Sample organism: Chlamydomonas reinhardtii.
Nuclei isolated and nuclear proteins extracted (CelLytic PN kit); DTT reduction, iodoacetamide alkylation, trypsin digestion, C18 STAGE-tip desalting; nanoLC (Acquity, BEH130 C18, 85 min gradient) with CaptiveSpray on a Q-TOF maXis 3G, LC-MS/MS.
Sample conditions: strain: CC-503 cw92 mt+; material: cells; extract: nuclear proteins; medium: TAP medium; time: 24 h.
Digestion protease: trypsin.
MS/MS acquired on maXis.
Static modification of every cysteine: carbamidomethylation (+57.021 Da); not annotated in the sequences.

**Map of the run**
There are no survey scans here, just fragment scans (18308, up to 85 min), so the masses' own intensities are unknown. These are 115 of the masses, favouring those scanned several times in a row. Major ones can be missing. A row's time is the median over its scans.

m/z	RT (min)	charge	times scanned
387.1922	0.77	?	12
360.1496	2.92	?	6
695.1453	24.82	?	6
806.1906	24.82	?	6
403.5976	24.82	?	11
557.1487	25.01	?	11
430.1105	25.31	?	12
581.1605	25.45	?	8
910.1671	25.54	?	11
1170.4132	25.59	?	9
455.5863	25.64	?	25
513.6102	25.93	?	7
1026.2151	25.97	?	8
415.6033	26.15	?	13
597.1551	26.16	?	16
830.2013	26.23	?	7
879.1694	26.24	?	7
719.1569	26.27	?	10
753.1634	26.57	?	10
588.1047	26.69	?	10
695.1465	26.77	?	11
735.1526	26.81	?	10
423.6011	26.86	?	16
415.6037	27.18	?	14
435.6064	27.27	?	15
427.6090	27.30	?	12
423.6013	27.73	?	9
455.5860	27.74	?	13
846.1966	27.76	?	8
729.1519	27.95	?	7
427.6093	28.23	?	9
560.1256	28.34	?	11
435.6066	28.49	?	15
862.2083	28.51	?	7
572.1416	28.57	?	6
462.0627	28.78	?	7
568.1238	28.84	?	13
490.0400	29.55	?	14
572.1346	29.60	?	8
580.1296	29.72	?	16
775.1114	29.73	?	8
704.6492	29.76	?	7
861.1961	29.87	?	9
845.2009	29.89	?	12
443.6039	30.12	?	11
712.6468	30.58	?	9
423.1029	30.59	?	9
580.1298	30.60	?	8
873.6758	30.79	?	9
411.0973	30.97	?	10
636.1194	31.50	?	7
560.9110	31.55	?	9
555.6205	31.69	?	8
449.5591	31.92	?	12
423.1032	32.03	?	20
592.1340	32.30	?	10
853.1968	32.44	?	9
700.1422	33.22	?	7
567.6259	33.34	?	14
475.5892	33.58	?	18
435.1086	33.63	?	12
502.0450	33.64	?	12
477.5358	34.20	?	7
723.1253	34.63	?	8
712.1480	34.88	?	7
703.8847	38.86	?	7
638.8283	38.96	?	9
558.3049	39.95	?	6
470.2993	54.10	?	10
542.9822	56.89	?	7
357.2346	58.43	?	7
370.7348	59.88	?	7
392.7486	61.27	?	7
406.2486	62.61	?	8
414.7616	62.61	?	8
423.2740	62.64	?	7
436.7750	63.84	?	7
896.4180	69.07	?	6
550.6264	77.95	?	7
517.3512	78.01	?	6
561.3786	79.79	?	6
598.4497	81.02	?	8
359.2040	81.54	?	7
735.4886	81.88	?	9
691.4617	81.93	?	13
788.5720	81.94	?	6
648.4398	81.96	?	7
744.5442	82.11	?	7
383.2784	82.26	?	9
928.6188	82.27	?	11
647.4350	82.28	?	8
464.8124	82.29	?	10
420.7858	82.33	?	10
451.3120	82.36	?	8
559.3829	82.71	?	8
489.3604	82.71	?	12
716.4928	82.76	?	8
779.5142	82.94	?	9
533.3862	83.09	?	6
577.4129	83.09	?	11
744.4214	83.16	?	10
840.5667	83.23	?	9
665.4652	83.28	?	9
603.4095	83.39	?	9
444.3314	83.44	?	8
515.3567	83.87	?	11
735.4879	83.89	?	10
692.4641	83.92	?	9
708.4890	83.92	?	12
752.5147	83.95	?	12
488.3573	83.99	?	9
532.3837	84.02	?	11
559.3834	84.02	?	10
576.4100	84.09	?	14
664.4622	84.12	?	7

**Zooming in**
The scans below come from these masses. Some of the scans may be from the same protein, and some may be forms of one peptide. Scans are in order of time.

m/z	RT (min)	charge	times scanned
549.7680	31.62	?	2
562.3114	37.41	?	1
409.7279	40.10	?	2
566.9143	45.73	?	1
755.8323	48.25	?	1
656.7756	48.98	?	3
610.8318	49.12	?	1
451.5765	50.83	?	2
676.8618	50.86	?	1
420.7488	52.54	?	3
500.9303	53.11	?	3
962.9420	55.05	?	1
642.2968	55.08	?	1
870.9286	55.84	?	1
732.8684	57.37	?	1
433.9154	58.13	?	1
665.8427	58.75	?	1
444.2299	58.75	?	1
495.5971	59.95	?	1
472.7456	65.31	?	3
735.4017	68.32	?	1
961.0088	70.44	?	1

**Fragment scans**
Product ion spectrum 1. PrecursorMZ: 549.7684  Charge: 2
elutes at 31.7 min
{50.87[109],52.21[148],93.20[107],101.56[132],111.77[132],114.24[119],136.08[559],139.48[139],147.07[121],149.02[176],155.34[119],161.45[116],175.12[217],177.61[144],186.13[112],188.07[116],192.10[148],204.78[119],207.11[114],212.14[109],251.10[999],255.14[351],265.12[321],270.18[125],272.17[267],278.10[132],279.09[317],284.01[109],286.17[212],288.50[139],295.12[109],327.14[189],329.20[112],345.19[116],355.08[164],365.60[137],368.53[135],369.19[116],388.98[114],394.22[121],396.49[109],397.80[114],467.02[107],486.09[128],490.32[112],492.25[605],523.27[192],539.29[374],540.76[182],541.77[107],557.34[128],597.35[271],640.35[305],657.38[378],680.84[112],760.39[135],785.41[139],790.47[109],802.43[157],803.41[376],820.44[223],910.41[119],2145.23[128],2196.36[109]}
Peak assignments:
175.12: y1 +R
272.17: y2 +P
657.38: y5 +TQR
329.20: y5 2+
820.44: y6 +Y
492.25: y7 2+ +Y
279.09: b2 +DY
255.14: y2-NH3
539.29: y4-NH3
640.35: y5-NH3
802.43: y6-H2O
803.41: y6-NH3
251.10: a2
540.76: prec-H2O 2+
265.12: YT internal
136.08: Imm-Y
Call: DYYTQRPR
Confidence in the match: 80%
Runners-up: none
Protein: Uncharacterized protein (CHLRE_13g586916v5, A8HUN2), if the peptide is right

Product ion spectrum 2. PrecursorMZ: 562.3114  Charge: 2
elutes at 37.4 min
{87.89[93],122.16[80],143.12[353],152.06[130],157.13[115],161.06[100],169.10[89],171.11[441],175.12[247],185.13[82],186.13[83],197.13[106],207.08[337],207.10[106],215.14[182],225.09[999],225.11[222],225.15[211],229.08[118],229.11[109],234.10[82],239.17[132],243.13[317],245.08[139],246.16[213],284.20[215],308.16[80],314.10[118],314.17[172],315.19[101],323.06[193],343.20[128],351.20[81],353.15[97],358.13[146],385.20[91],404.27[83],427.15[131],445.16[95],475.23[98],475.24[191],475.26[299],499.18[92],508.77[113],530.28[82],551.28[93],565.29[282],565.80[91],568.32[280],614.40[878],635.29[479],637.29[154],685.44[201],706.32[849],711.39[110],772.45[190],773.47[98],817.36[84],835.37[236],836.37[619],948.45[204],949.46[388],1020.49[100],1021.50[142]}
Peak assignments:
175.12: y1 +R
246.16: y2 +A
568.32: y6
343.20: b3 +QLT
Call: QLTAAAPAGPAR
Confidence in the match: 90%
Runners-up: none
Protein: RNA helicase (CHLRE_17g727700v5, A0A2K3CQR4)

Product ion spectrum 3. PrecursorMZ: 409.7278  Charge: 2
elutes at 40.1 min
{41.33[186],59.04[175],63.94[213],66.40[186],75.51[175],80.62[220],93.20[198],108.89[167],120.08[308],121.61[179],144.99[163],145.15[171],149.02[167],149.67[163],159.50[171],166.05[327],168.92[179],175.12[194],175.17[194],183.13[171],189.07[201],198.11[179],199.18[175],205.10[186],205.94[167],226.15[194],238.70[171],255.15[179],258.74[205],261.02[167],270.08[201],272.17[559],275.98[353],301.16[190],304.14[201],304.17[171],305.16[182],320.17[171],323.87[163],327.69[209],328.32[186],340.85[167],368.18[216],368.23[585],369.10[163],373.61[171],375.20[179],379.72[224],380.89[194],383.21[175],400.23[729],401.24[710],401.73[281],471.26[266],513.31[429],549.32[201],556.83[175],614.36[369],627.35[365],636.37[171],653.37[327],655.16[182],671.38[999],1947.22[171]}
Peak assignments:
175.12: y1 +R
272.17: y2 +P
400.23: y3 +Q
513.31: y4 +L
614.36: y5 +T
671.38: y6 +G
205.10: b2 +FG
255.15: y2-NH3
383.21: y3-NH3
653.37: y6-H2O
327.69: y6-NH3 2+
120.08: Imm-F
Call: FGTLQPR
Confidence in the match: 99%
Runners-up: none
Protein: Protein Flattop homolog (CFAP126, A8IVJ1)

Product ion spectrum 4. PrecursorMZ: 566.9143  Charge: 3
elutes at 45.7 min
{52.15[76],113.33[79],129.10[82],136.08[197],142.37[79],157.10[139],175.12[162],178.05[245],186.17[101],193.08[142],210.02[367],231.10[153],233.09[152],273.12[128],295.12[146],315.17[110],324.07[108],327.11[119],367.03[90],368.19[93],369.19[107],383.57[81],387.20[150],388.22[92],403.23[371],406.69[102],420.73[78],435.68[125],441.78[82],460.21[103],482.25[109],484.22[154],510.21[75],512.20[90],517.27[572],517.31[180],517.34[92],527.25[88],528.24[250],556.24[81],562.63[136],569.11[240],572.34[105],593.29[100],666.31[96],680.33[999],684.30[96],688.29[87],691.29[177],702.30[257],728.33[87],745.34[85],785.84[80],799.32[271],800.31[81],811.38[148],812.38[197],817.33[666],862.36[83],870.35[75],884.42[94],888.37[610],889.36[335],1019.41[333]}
Peak assignments:
175.12: y1 +R
403.23: y3 +LD
517.27: y4 +N
680.33: y5 +Y
811.38: y6 +M
231.10: b2 +ET
387.20: b3 +R
702.30: b6 +DAE
817.33: b7 +D
888.37: b8 +A
1019.41: b9 +M
510.21: b9 2+
273.12: y2-NH3
369.19: b3-H2O
484.22: b4-H2O
556.24: b5-NH3
684.30: b6-H2O
799.32: b7-H2O
800.31: b7-NH3
870.35: b8-H2O
435.68: b8-H2O 2+
136.08: Imm-Y
Call: ETRDAEDAMYNLDR
Confidence in the match: 99%
Runners-up: none
Protein: Uncharacterized protein (CHLRE_13g586916v5, A8HUN2)

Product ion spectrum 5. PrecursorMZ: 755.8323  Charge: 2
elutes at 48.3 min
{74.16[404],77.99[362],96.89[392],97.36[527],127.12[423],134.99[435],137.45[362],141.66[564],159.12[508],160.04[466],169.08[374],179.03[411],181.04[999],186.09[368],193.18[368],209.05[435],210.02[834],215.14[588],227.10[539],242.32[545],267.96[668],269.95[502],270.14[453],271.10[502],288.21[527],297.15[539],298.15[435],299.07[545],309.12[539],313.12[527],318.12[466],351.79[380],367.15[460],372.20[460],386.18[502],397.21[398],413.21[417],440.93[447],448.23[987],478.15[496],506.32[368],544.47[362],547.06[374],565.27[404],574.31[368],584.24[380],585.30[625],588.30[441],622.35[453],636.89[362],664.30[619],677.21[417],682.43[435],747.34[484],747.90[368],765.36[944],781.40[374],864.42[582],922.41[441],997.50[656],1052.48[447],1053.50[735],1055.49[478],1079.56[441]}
Peak assignments:
448.23: y3 +WSR
664.30: y5 +TD
765.36: y6 +T
864.42: y7 +V
1052.48: y9 +GM
186.09: b2 +GQ
747.34: y6-H2O
Call: GQDSAGMVTTDWSR
Confidence in the match: 90%
Runners-up: none
Protein: amidophosphoribosyltransferase (CHLRE_05g234638v5, A0A2K3DSL4)

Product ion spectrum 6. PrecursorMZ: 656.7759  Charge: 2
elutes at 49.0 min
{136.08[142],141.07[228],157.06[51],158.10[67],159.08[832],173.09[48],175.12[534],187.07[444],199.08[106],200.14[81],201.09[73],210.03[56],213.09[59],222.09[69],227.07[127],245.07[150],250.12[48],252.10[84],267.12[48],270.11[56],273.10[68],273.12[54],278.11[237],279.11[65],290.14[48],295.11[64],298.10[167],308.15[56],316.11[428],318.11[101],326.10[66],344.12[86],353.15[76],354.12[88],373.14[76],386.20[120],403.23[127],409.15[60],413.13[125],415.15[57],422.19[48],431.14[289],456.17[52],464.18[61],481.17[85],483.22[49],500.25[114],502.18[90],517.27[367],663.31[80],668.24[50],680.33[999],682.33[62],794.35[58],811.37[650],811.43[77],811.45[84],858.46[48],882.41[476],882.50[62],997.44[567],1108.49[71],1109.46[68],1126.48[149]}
Relative to scan 4, the neutral mass is about 386.18 Da lighter. The peaks in common include scan 4's y1, y3, y4, y5 and y6. Shifted by that mass: that scan's b6 to 316.11 (b3 here), b7 to 431.14 (b4 here), b8 to 502.18 (b5 here).
Peak assignments:
175.12: y1 +R
290.14: y2 +D
403.23: y3 +L
517.27: y4 +N
680.33: y5 +Y
811.37: y6 +M
882.41: y7 +A
997.44: y8 +D
1126.48: y9 +E
187.07: b2 +DA
316.11: b3 +E
431.14: b4 +D
502.18: b5 +A
273.12: y2-NH3
386.20: y3-NH3
500.25: y4-NH3
663.31: y5-NH3
794.35: y6-NH3
1109.46: y9-NH3
298.10: b3-H2O
413.13: b4-H2O
159.08: a2
173.09: AE-CO internal
201.09: AE internal
250.12: YN-CO internal
278.11: YN internal
318.11: DAM internal
136.08: Imm-Y
Call: DAEDAMYNLDR
Confidence in the match: 99%
Runners-up: none
Protein: Uncharacterized protein (CHLRE_13g586916v5, A8HUN2)

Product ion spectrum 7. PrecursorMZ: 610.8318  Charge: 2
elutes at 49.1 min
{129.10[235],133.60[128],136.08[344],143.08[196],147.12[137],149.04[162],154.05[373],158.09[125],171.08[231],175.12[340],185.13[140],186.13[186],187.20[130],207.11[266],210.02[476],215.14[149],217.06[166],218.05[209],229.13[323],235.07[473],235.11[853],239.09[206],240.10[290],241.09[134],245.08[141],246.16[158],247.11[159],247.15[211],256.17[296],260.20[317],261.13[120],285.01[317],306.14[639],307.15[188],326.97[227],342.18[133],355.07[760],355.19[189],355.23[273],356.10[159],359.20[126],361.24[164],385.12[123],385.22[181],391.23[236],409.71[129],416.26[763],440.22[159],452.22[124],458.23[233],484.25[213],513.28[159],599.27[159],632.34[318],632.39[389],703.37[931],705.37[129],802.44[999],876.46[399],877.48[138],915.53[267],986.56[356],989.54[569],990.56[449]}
Peak assignments:
175.12: y1 +R
246.16: y2 +A
416.26: y4 +VA
632.34: y6 +TD
703.37: y7 +A
802.44: y8 +V
915.53: y9 +L
986.56: y10 +A
235.11: b2 +YA
306.14: b3 +A
158.09: y1-NH3
229.13: y2-NH3
513.28: y5-H2O
207.11: a2
355.23: AALV internal
136.08: Imm-Y
Call: YAALVATDVAAR
Confidence in the match: 99%
Runners-up: none
Protein: RNA helicase (CHLRE_17g727700v5, A0A2K3CQR4)

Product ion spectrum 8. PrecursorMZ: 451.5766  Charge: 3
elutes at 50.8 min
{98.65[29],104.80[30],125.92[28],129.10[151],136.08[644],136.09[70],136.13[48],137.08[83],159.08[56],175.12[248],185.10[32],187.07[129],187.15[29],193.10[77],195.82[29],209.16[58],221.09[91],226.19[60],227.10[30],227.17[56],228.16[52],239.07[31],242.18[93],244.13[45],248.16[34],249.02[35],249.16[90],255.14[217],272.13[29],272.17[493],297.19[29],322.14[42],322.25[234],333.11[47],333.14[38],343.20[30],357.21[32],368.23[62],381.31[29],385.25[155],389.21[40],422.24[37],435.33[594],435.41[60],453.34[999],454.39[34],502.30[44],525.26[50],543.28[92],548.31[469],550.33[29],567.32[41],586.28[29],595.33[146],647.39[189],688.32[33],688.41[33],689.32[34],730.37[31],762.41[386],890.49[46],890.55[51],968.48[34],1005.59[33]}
Peak assignments:
175.12: y1 +R
272.17: y2 +P
385.25: y3 +I
548.31: y4 +Y
647.39: y5 +V
762.41: y6 +D
890.49: y7 +K
502.30: y8 2+ +L
595.33: y10 2+ +GE
221.09: b2 +YG
968.48: b8
255.14: y2-NH3
368.23: y3-NH3
689.32: b6-NH3
193.10: a2
322.14: a3
159.08: GE-CO internal
187.07: GE internal
242.18: LK internal
357.21: LKD internal
136.08: Imm-Y
Call: YGELKDVYIPR
Confidence in the match: 99%
Runners-up: none
Protein: Uncharacterized protein (CHLRE_13g586916v5, A8HUN2)

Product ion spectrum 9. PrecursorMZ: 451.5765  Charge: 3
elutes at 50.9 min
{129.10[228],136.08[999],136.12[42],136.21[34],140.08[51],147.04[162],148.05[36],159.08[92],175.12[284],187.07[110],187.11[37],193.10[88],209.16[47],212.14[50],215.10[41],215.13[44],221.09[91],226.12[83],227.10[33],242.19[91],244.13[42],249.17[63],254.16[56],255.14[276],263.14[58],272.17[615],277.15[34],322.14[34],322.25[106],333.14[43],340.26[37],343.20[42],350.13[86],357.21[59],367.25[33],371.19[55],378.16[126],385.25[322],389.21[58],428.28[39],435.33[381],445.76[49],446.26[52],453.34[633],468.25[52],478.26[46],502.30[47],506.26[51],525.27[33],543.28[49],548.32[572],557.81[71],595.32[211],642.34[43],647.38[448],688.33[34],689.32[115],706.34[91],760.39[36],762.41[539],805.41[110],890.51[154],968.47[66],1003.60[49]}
The same precursor as scan 8 and at about the same time. Recurring here: that scan's y2, y3, y4, y5, y6, y7, y8 2+ and y10 2+.
Peak assignments:
175.12: y1 +R
272.17: y2 +P
385.25: y3 +I
548.32: y4 +Y
647.38: y5 +V
762.41: y6 +D
890.51: y7 +K
445.76: y7 2+
1003.60: y8 +L
502.30: y8 2+
595.32: y10 2+ +GE
221.09: b2 +YG
350.13: b3 +E
706.34: b6 +LKD
805.41: b7 +V
968.47: b8 +Y
254.16: y2-H2O
255.14: y2-NH3
557.81: y9-H2O 2+
688.33: b6-H2O
689.32: b6-NH3
193.10: a2
322.14: a3
159.08: GE-CO internal
187.07: GE internal
187.11: DV-CO internal
215.10: DV internal
242.19: LK internal
244.13: KD internal
263.14: VY internal
343.20: KDV internal
357.21: LKD internal
378.16: DVY internal
506.26: KDVY internal
136.08: Imm-Y
446.26: y7 2+ M+1
Call: YGELKDVYIPR
Confidence in the match: 99%
Runners-up: none
Protein: Uncharacterized protein (CHLRE_13g586916v5, A8HUN2)

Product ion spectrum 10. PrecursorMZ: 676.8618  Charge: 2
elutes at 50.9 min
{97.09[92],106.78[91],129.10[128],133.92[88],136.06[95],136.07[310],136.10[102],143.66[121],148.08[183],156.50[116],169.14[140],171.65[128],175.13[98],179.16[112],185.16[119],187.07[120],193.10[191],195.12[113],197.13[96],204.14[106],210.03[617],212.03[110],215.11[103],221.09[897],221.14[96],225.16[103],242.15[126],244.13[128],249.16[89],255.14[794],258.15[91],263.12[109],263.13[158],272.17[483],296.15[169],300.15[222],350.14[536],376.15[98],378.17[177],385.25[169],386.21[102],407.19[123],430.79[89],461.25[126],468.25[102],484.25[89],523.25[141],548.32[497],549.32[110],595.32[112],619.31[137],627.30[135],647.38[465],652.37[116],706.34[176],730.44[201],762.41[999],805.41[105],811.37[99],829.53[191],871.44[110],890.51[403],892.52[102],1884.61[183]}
Same neutral mass as scan 8, at another charge and at about the same time. Recurring here: scan 8's b2, y2, y3, y4, y5, y6 and y7.
Peak assignments:
272.17: y2 +PR
385.25: y3 +I
548.32: y4 +Y
647.38: y5 +V
762.41: y6 +D
890.51: y7 +K
221.09: b2 +YG
350.14: b3 +E
296.15: b5 2+ +LK
706.34: b6 +D
805.41: b7 +V
255.14: y2-NH3
193.10: a2
187.07: GE internal
244.13: KD internal
300.15: GEL internal
136.07: Imm-Y
Call: YGELKDVYIPR
Confidence in the match: 99%
Runners-up: none
Protein: Uncharacterized protein (CHLRE_13g586916v5, A8HUN2)

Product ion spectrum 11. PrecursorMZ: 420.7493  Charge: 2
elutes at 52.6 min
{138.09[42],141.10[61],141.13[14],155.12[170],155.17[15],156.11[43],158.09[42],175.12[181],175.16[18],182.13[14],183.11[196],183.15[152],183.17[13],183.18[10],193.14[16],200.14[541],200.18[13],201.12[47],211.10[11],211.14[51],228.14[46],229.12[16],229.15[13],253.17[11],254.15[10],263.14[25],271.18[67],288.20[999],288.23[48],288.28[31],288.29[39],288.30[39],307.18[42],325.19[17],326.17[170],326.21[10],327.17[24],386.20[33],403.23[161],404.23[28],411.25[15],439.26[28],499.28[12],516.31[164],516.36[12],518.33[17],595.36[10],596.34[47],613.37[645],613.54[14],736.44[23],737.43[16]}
Peak assignments:
175.12: y1 +R
288.20: y2 +I
403.23: y3 +D
516.31: y4 +L
613.37: y5 +P
307.18: y5 2+
228.14: b2 +NL
325.19: b3 +P
158.09: y1-NH3
271.18: y2-NH3
386.20: y3-NH3
499.28: y4-NH3
595.36: y5-H2O
596.34: y5-NH3
211.10: b2-NH3
200.14: a2
183.15: LP-CO internal
201.12: LD-CO internal
211.14: LP internal
229.12: LD internal
326.17: PLD internal
439.26: LPLD internal
Call: NLPLDIR
Confidence in the match: 95%
Runners-up: none
Protein: Uncharacterized protein (CHLRE_13g586916v5, A8HUN2)

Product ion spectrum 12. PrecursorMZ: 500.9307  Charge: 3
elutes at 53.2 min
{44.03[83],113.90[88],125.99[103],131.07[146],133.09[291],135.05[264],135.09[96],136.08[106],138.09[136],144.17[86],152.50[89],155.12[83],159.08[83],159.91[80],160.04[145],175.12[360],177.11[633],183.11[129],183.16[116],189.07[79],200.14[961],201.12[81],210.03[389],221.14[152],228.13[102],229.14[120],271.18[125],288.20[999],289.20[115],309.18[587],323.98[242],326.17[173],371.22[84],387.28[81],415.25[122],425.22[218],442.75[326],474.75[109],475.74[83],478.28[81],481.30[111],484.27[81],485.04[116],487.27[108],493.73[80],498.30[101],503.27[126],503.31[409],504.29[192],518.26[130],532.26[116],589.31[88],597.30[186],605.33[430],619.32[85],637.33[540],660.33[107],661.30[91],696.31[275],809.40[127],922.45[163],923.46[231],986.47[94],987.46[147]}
Compared with scan 11, the neutral mass is about 660.29 Da heavier. The peaks in common include that scan's b2, y1 and y2. Moved by the same mass, divided by the ion's charge: that scan's y5 2+ to 637.33 (y10 2+ here).
Peak assignments:
175.12: y1 +R
288.20: y2 +L
532.26: y4 +ED
474.75: y7 2+ +IRM[Oxidation]
637.33: y10 2+ +PLD
425.22: y10 3+
228.13: b2 +NL
271.18: y2-NH3
661.30: y5-H2O
442.75: y7-CH4SO 2+
605.33: y10-CH4SO 2+
200.14: a2
498.30: LDIR internal
Call: NLPLDIRM[Oxidation]EDLR
Confidence in the match: 90%
Runners-up: none
Protein: Uncharacterized protein (CHLRE_13g586916v5, A8HUN2)

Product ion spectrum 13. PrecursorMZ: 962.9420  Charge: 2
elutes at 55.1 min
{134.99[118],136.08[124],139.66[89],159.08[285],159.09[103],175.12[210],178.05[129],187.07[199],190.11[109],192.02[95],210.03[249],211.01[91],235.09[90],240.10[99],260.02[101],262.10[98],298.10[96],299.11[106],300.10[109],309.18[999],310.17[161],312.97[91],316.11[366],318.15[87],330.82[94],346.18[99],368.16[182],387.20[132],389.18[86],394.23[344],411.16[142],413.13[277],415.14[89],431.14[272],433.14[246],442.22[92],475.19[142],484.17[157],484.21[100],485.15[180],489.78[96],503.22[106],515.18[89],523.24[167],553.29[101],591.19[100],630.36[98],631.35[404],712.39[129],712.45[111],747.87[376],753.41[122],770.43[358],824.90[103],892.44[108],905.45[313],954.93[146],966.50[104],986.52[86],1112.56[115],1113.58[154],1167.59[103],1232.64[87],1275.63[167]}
Compared with scan 6, the neutral mass is about 612.33 Da heavier. Recurring here: scan 6's b2, b3, b4 and y1.
Peak assignments:
175.12: y1 +R
346.18: y3 +NG
631.35: y6 +SVV
747.87: y13 2+
905.45: y16 2+ +AED
187.07: b2 +DA
316.11: b3 +E
431.14: b4 +D
770.43: y7-NH3
1112.56: y10-NH3
1275.63: y11-NH3
298.10: b3-H2O
413.13: b4-H2O
484.17: b5-H2O
159.08: a2
136.08: Imm-Y
Call: DAEDAMYNLDRSVVNGR
Confidence in the match: 90%
Runners-up: none
Protein: Uncharacterized protein (CHLRE_13g586916v5, A8HUN2)

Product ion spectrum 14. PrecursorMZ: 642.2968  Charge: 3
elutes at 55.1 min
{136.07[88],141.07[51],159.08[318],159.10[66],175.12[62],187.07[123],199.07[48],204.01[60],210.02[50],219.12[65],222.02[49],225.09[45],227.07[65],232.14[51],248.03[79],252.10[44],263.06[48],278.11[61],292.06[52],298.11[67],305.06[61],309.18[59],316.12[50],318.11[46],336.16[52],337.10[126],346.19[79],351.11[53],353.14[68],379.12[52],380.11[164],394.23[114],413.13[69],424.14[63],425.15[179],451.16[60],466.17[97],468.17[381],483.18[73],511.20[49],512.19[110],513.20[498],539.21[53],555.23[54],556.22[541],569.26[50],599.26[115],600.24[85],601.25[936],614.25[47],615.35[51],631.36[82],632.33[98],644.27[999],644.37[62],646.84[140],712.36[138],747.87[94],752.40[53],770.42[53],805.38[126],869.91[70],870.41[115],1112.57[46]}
Same neutral mass as scan 13, in a different charge state and at about the same time. The peaks in common include scan 13's b2, b3, y1, y6 and y13 2+.
Peak assignments:
175.12: y1 +R
232.14: y2 +G
631.36: y6
394.23: y7 2+ +R
646.84: y11 2+
712.36: y12 2+ +M
747.87: y13 2+ +A
805.38: y14 2+ +D
869.91: y15 2+ +E
187.07: b2 +DA
316.12: b3 +E
770.42: y7-NH3
1112.57: y10-NH3
298.11: b3-H2O
413.13: b4-H2O
159.08: a2
136.07: Imm-Y
870.41: y15 2+ M+1
Call: DAEDAMYNLDRSVVNGR
Confidence in the match: 99%
Runners-up: none
Protein: Uncharacterized protein (CHLRE_13g586916v5, A8HUN2)

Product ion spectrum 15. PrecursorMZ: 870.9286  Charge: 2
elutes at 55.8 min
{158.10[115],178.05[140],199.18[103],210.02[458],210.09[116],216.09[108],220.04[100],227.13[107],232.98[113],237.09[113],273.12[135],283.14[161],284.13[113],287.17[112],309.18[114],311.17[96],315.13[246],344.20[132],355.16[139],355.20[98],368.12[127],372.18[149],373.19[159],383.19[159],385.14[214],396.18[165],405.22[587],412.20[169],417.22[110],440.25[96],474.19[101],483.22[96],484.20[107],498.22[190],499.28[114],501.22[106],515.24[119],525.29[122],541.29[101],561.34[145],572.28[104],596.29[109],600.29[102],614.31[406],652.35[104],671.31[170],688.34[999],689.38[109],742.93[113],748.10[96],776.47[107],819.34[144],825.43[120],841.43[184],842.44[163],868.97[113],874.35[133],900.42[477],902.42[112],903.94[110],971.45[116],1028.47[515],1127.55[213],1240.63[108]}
Peak assignments:
405.22: y3 +VMR
688.34: y6 +PAD
900.42: y8 +PD
971.45: y9 +A
1028.47: y10 +G
1127.55: y11 +V
1240.63: y12 +L
372.18: b4
501.22: b5 +E
614.31: b6 +L
841.43: b9 +VGA
671.31: y6-NH3
283.14: b3-H2O
355.16: b4-NH3
483.22: b5-H2O
484.20: b5-NH3
596.29: b6-H2O
315.13: NAE internal
383.19: PADV internal
Call: VSNAELVGAPDPADVMR
Confidence in the match: 99%
Runners-up: none
Protein: RNA helicase (CHLRE_17g727700v5, A0A2K3CQR4)

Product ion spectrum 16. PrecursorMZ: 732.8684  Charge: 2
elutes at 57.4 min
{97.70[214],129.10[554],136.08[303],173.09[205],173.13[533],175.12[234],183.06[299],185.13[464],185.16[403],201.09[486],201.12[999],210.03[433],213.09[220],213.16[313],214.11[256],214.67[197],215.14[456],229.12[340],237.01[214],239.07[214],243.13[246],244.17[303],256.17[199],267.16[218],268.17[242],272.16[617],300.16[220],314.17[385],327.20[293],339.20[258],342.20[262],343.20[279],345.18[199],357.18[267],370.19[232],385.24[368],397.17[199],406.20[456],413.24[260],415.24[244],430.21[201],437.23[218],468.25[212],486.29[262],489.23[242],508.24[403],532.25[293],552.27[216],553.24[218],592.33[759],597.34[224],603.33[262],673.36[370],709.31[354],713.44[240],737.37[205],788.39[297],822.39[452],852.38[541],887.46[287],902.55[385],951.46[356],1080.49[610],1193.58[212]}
Peak assignments:
175.12: y1 +R
406.20: y4 +SGS
553.24: y5 +M[Oxidation]
737.37: y7 +AL
852.38: y8 +D
951.46: y9 +V
1080.49: y10 +E
1193.58: y11 +L
201.12: b2 +SI
272.16: b3 +A
385.24: b4 +L
673.36: y7-CH4SO
887.46: y9-CH4SO
532.25: y10-NH3 2+
173.13: a2
244.17: a3
314.17: ALE internal
342.20: LEV internal
413.24: ALEV internal
Call: SIALEVDALM[Oxidation]SGSR
Confidence in the match: 99%
Runners-up: none
Protein: RNA helicase (CHLRE_17g727700v5, A0A2K3CQR4)

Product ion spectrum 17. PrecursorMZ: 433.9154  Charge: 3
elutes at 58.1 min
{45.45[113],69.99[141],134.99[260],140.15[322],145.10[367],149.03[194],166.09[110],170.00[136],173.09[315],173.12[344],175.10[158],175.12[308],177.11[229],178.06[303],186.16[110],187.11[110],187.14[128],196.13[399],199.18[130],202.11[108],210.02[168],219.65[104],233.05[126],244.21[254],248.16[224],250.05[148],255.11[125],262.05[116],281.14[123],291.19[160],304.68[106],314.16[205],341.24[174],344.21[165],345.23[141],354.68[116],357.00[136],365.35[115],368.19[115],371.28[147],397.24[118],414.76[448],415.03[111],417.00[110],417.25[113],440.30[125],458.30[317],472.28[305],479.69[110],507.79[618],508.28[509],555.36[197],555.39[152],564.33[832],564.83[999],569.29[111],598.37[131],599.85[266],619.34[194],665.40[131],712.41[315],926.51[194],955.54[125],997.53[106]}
Peak assignments:
175.12: y1 +R
345.23: y3 +IG
173.12: y3 2+
458.30: y4 +L
414.76: y7 2+ +VDR
472.28: y8 2+ +D
507.79: y9 2+ +A
564.33: y10 2+ +L
599.85: y11 2+ +A
173.09: b2 +TA
955.54: b9
440.30: y4-H2O
712.41: y6-NH3
926.51: y8-NH3
997.53: y9-NH3
145.10: a2
564.83: y10 2+ M+1
Call: TALADVDRLIGR
Confidence in the match: 99%
Runners-up: none
Protein: RNA helicase (CHLRE_17g727700v5, A0A2K3CQR4)

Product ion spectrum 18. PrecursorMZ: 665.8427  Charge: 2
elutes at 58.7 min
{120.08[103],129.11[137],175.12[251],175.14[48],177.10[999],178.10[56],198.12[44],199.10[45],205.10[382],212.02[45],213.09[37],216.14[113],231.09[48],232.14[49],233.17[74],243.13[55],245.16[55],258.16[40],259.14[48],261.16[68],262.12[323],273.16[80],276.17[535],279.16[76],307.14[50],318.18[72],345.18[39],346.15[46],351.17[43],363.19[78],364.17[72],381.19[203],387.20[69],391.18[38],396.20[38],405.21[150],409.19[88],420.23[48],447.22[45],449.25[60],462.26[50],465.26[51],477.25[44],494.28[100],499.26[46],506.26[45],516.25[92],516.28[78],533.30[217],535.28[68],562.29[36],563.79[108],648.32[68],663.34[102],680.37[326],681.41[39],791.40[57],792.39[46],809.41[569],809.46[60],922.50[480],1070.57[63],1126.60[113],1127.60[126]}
Peak assignments:
175.12: y1 +R
276.17: y2 +T
405.21: y3 +E
533.30: y4 +K
680.37: y5 +F
809.41: y6 +E
922.50: y7 +I
535.28: y8 2+ +F
1126.60: y9 +G
563.79: y9 2+
205.10: b2 +GF
262.12: b3 +G
409.19: b4 +F
258.16: y2-H2O
259.14: y2-NH3
387.20: y3-H2O
516.28: y4-NH3
663.34: y5-NH3
791.40: y6-H2O
792.39: y6-NH3
391.18: b4-H2O
177.10: a2
381.19: a4
233.17: FI-CO internal
243.13: IE internal
261.16: FI internal
447.22: GFIE internal
120.08: Imm-F
1127.60: y9 M+1
Call: GFGFIEFKETR
Confidence in the match: 99%
Runners-up: none
Protein: Uncharacterized protein (CHLRE_13g586916v5, A8HUN2)

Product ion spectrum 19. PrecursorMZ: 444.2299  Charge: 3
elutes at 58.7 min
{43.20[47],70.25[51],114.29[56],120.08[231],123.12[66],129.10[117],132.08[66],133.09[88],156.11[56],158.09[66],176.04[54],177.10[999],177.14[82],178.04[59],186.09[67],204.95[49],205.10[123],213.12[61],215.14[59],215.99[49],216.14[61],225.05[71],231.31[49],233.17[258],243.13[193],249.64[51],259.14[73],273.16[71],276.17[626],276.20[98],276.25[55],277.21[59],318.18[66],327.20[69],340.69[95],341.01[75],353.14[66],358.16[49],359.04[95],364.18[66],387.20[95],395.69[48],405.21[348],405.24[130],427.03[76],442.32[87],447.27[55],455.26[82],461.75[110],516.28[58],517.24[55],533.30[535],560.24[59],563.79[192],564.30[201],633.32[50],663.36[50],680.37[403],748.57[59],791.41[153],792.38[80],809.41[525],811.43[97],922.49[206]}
The same neutral mass as scan 18, at another charge and at about the same time. Shared peaks include scan 18's b2, y2, y3, y4, y5, y6, y7 and y9 2+.
Peak assignments:
276.17: y2 +TR
405.21: y3 +E
533.30: y4 +K
680.37: y5 +F
340.69: y5 2+
809.41: y6 +E
922.49: y7 +I
461.75: y7 2+
563.79: y9 2+ +GF
205.10: b2 +GF
158.09: y1-NH3
259.14: y2-NH3
387.20: y3-H2O
516.28: y4-NH3
791.41: y6-H2O
792.38: y6-NH3
177.10: a2
215.14: IE-CO internal
243.13: IE internal
318.18: GFI internal
120.08: Imm-F
Call: GFGFIEFKETR
Confidence in the match: 99%
Runners-up: none
Protein: Uncharacterized protein (CHLRE_13g586916v5, A8HUN2)

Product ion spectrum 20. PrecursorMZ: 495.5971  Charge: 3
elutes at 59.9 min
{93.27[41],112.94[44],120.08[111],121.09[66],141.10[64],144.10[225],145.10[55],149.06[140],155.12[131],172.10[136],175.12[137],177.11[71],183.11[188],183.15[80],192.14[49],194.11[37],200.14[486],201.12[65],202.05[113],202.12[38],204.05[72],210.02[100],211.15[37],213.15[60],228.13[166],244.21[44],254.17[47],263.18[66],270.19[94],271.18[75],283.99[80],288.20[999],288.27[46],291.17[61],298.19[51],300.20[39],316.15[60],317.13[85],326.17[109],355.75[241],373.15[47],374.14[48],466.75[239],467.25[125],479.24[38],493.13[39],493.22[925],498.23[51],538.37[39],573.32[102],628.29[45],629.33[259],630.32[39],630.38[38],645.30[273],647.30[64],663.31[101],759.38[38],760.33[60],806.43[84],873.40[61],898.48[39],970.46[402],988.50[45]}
Relative to scan 12, the neutral mass is about 16.00 Da lighter. The peaks in common include that scan's b2, y1 and y2. Shifted by that mass, divided by the ion's charge: scan 12's y7 2+ to 466.75, y10 2+ to 629.33.
Peak assignments:
175.12: y1 +R
288.20: y2 +L
202.12: y3 2+ +D
663.31: y5 +ME
466.75: y7 2+ +IR
629.33: y10 2+ +PLD
228.13: b2 +NL
270.19: y2-H2O
271.18: y2-NH3
645.30: y5-H2O
200.14: a2
326.17: PLD internal
Call: NLPLDIRMEDLR
Confidence in the match: 98%
Runners-up: none
Protein: Uncharacterized protein (CHLRE_13g586916v5, A8HUN2)

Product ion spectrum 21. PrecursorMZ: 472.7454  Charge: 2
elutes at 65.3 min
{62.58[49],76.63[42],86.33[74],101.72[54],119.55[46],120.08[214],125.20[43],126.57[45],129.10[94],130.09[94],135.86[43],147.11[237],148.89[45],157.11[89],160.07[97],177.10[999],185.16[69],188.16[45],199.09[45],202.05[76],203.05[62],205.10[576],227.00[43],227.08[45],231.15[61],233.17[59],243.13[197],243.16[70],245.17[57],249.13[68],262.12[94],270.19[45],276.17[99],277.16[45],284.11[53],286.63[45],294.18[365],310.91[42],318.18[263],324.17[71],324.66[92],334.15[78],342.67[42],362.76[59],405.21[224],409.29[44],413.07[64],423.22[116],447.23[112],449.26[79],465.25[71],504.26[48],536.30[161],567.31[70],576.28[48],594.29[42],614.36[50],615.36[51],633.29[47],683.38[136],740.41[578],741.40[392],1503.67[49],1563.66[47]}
Compared with scan 19, this peptide measures about 386.19 Da lighter. Shared peaks include that scan's b2. Shifted by that mass: that scan's y4 to 147.11 (y1 here), y5 to 294.18 (y2 here), y6 to 423.22 (y3 here), y7 to 536.30 (y4 here).
Peak assignments:
147.11: y1 +K
294.18: y2 +F
423.22: y3 +E
536.30: y4 +I
683.38: y5 +F
740.41: y6 +G
205.10: b2 +GF
262.12: b3 +G
129.10: y1-H2O
276.17: y2-H2O
277.16: y2-NH3
405.21: y3-H2O
504.26: b5-H2O
633.29: b6-H2O
177.10: a2
243.13: IE internal
318.18: GFI internal
447.23: GFIE internal
465.25: FGFI internal
120.08: Imm-F
Call: GFGFIEFK
Confidence in the match: 99%
Runners-up: none
Protein: Uncharacterized protein (CHLRE_13g586916v5, A8HUN2)

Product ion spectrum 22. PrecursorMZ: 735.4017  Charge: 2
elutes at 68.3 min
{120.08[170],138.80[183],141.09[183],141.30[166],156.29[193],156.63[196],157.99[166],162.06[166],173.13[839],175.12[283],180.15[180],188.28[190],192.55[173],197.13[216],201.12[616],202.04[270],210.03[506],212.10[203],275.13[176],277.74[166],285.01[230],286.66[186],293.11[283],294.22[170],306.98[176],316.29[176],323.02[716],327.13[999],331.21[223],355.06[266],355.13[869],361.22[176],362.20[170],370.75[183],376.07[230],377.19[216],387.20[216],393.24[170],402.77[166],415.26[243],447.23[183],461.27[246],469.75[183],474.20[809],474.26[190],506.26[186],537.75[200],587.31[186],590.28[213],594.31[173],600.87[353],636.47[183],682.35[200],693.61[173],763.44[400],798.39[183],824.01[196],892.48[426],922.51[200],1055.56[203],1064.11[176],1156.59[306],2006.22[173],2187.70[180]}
Peak assignments:
175.12: y1 +R
763.44: y7
892.48: y8 +E
1055.56: y9 +Y
1156.59: y10 +T
201.12: b2 +SL
415.26: b4 +LT
173.13: a2
Call: SLLTYEAGFVTLR
Confidence in the match: 99%
Runners-up: none
Protein: RNA helicase (CHLRE_17g727700v5, A0A2K3CQR4)

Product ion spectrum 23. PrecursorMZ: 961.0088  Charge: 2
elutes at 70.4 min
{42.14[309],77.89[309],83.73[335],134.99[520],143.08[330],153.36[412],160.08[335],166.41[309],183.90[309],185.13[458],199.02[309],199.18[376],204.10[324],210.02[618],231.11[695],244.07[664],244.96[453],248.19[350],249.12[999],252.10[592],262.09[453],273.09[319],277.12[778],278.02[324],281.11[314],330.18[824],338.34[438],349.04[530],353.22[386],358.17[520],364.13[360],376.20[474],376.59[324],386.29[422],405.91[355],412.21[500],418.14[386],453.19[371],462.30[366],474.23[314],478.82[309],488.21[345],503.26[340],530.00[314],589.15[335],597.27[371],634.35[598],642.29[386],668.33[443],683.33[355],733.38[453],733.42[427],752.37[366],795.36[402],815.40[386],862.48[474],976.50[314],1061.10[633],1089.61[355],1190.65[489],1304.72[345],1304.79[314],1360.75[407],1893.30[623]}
Peak assignments:
634.35: y5
733.42: y6 +V
976.50: y8 +DQ
1089.61: y9 +I
1190.65: y10 +T
1360.75: y12 +GL
277.12: b2 +EF
358.17: b3-H2O
815.40: b8-NH3
249.12: a2
Call: EFVANGLTIDQVCTLLK
Confidence in the match: 90%
Runners-up: none
Protein: amidophosphoribosyltransferase (CHLRE_05g234638v5, A0A2K3DSL4)

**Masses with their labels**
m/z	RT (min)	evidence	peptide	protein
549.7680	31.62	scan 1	DYYTQRPR (uncertain)	Uncharacterized protein (A8HUN2), if the peptide is right
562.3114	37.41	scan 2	QLTAAAPAGPAR	RNA helicase (A0A2K3CQR4)
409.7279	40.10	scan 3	FGTLQPR	CFAP126
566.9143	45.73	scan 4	ETRDAEDAMYNLDR	Uncharacterized protein (A8HUN2)
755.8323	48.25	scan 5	GQDSAGMVTTDWSR	amidophosphoribosyltransferase (A0A2K3DSL4)
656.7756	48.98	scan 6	DAEDAMYNLDR	Uncharacterized protein (A8HUN2)
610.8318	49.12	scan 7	YAALVATDVAAR	RNA helicase (A0A2K3CQR4)
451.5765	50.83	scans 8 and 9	YGELKDVYIPR	Uncharacterized protein (A8HUN2)
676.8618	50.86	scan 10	YGELKDVYIPR	Uncharacterized protein (A8HUN2)
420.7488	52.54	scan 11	NLPLDIR	Uncharacterized protein (A8HUN2)
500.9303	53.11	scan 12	NLPLDIRM[Oxidation]EDLR	Uncharacterized protein (A8HUN2)
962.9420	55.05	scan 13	DAEDAMYNLDRSVVNGR	Uncharacterized protein (A8HUN2)
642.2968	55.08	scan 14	DAEDAMYNLDRSVVNGR	Uncharacterized protein (A8HUN2)
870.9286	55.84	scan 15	VSNAELVGAPDPADVMR	RNA helicase (A0A2K3CQR4)
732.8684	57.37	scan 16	SIALEVDALM[Oxidation]SGSR	RNA helicase (A0A2K3CQR4)
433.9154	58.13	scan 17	TALADVDRLIGR	RNA helicase (A0A2K3CQR4)
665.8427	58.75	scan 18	GFGFIEFKETR	Uncharacterized protein (A8HUN2)
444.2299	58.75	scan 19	GFGFIEFKETR	Uncharacterized protein (A8HUN2)
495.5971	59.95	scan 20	NLPLDIRMEDLR	Uncharacterized protein (A8HUN2)
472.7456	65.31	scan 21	GFGFIEFK	Uncharacterized protein (A8HUN2)
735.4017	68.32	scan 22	SLLTYEAGFVTLR	RNA helicase (A0A2K3CQR4)
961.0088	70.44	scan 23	EFVANGLTIDQVCTLLK	amidophosphoribosyltransferase (A0A2K3DSL4)

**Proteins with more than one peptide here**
- Scans 2, 7, 15, 16, 17 and 22: 6 peptides of RNA helicase (CHLRE_17g727700v5, A0A2K3CQR4). These scans cover residues 386-397, 456-472, 528-540, 561-584 and 635-648 of its 826 residues.
- Scans 4, 6, 8, 9, 10, 11, 12, 13, 14, 18, 19, 20 and 21: 8 peptides of Uncharacterized protein (CHLRE_13g586916v5, A8HUN2). These scans cover residues 57-68, 74-84 and 93-120 of its 286 residues. Scan 1 may belong here too.
- Scans 5 and 23: 2 peptides of amidophosphoribosyltransferase (CHLRE_05g234638v5, A0A2K3DSL4). These scans cover residues 108-121 and 504-520 of its 598 residues.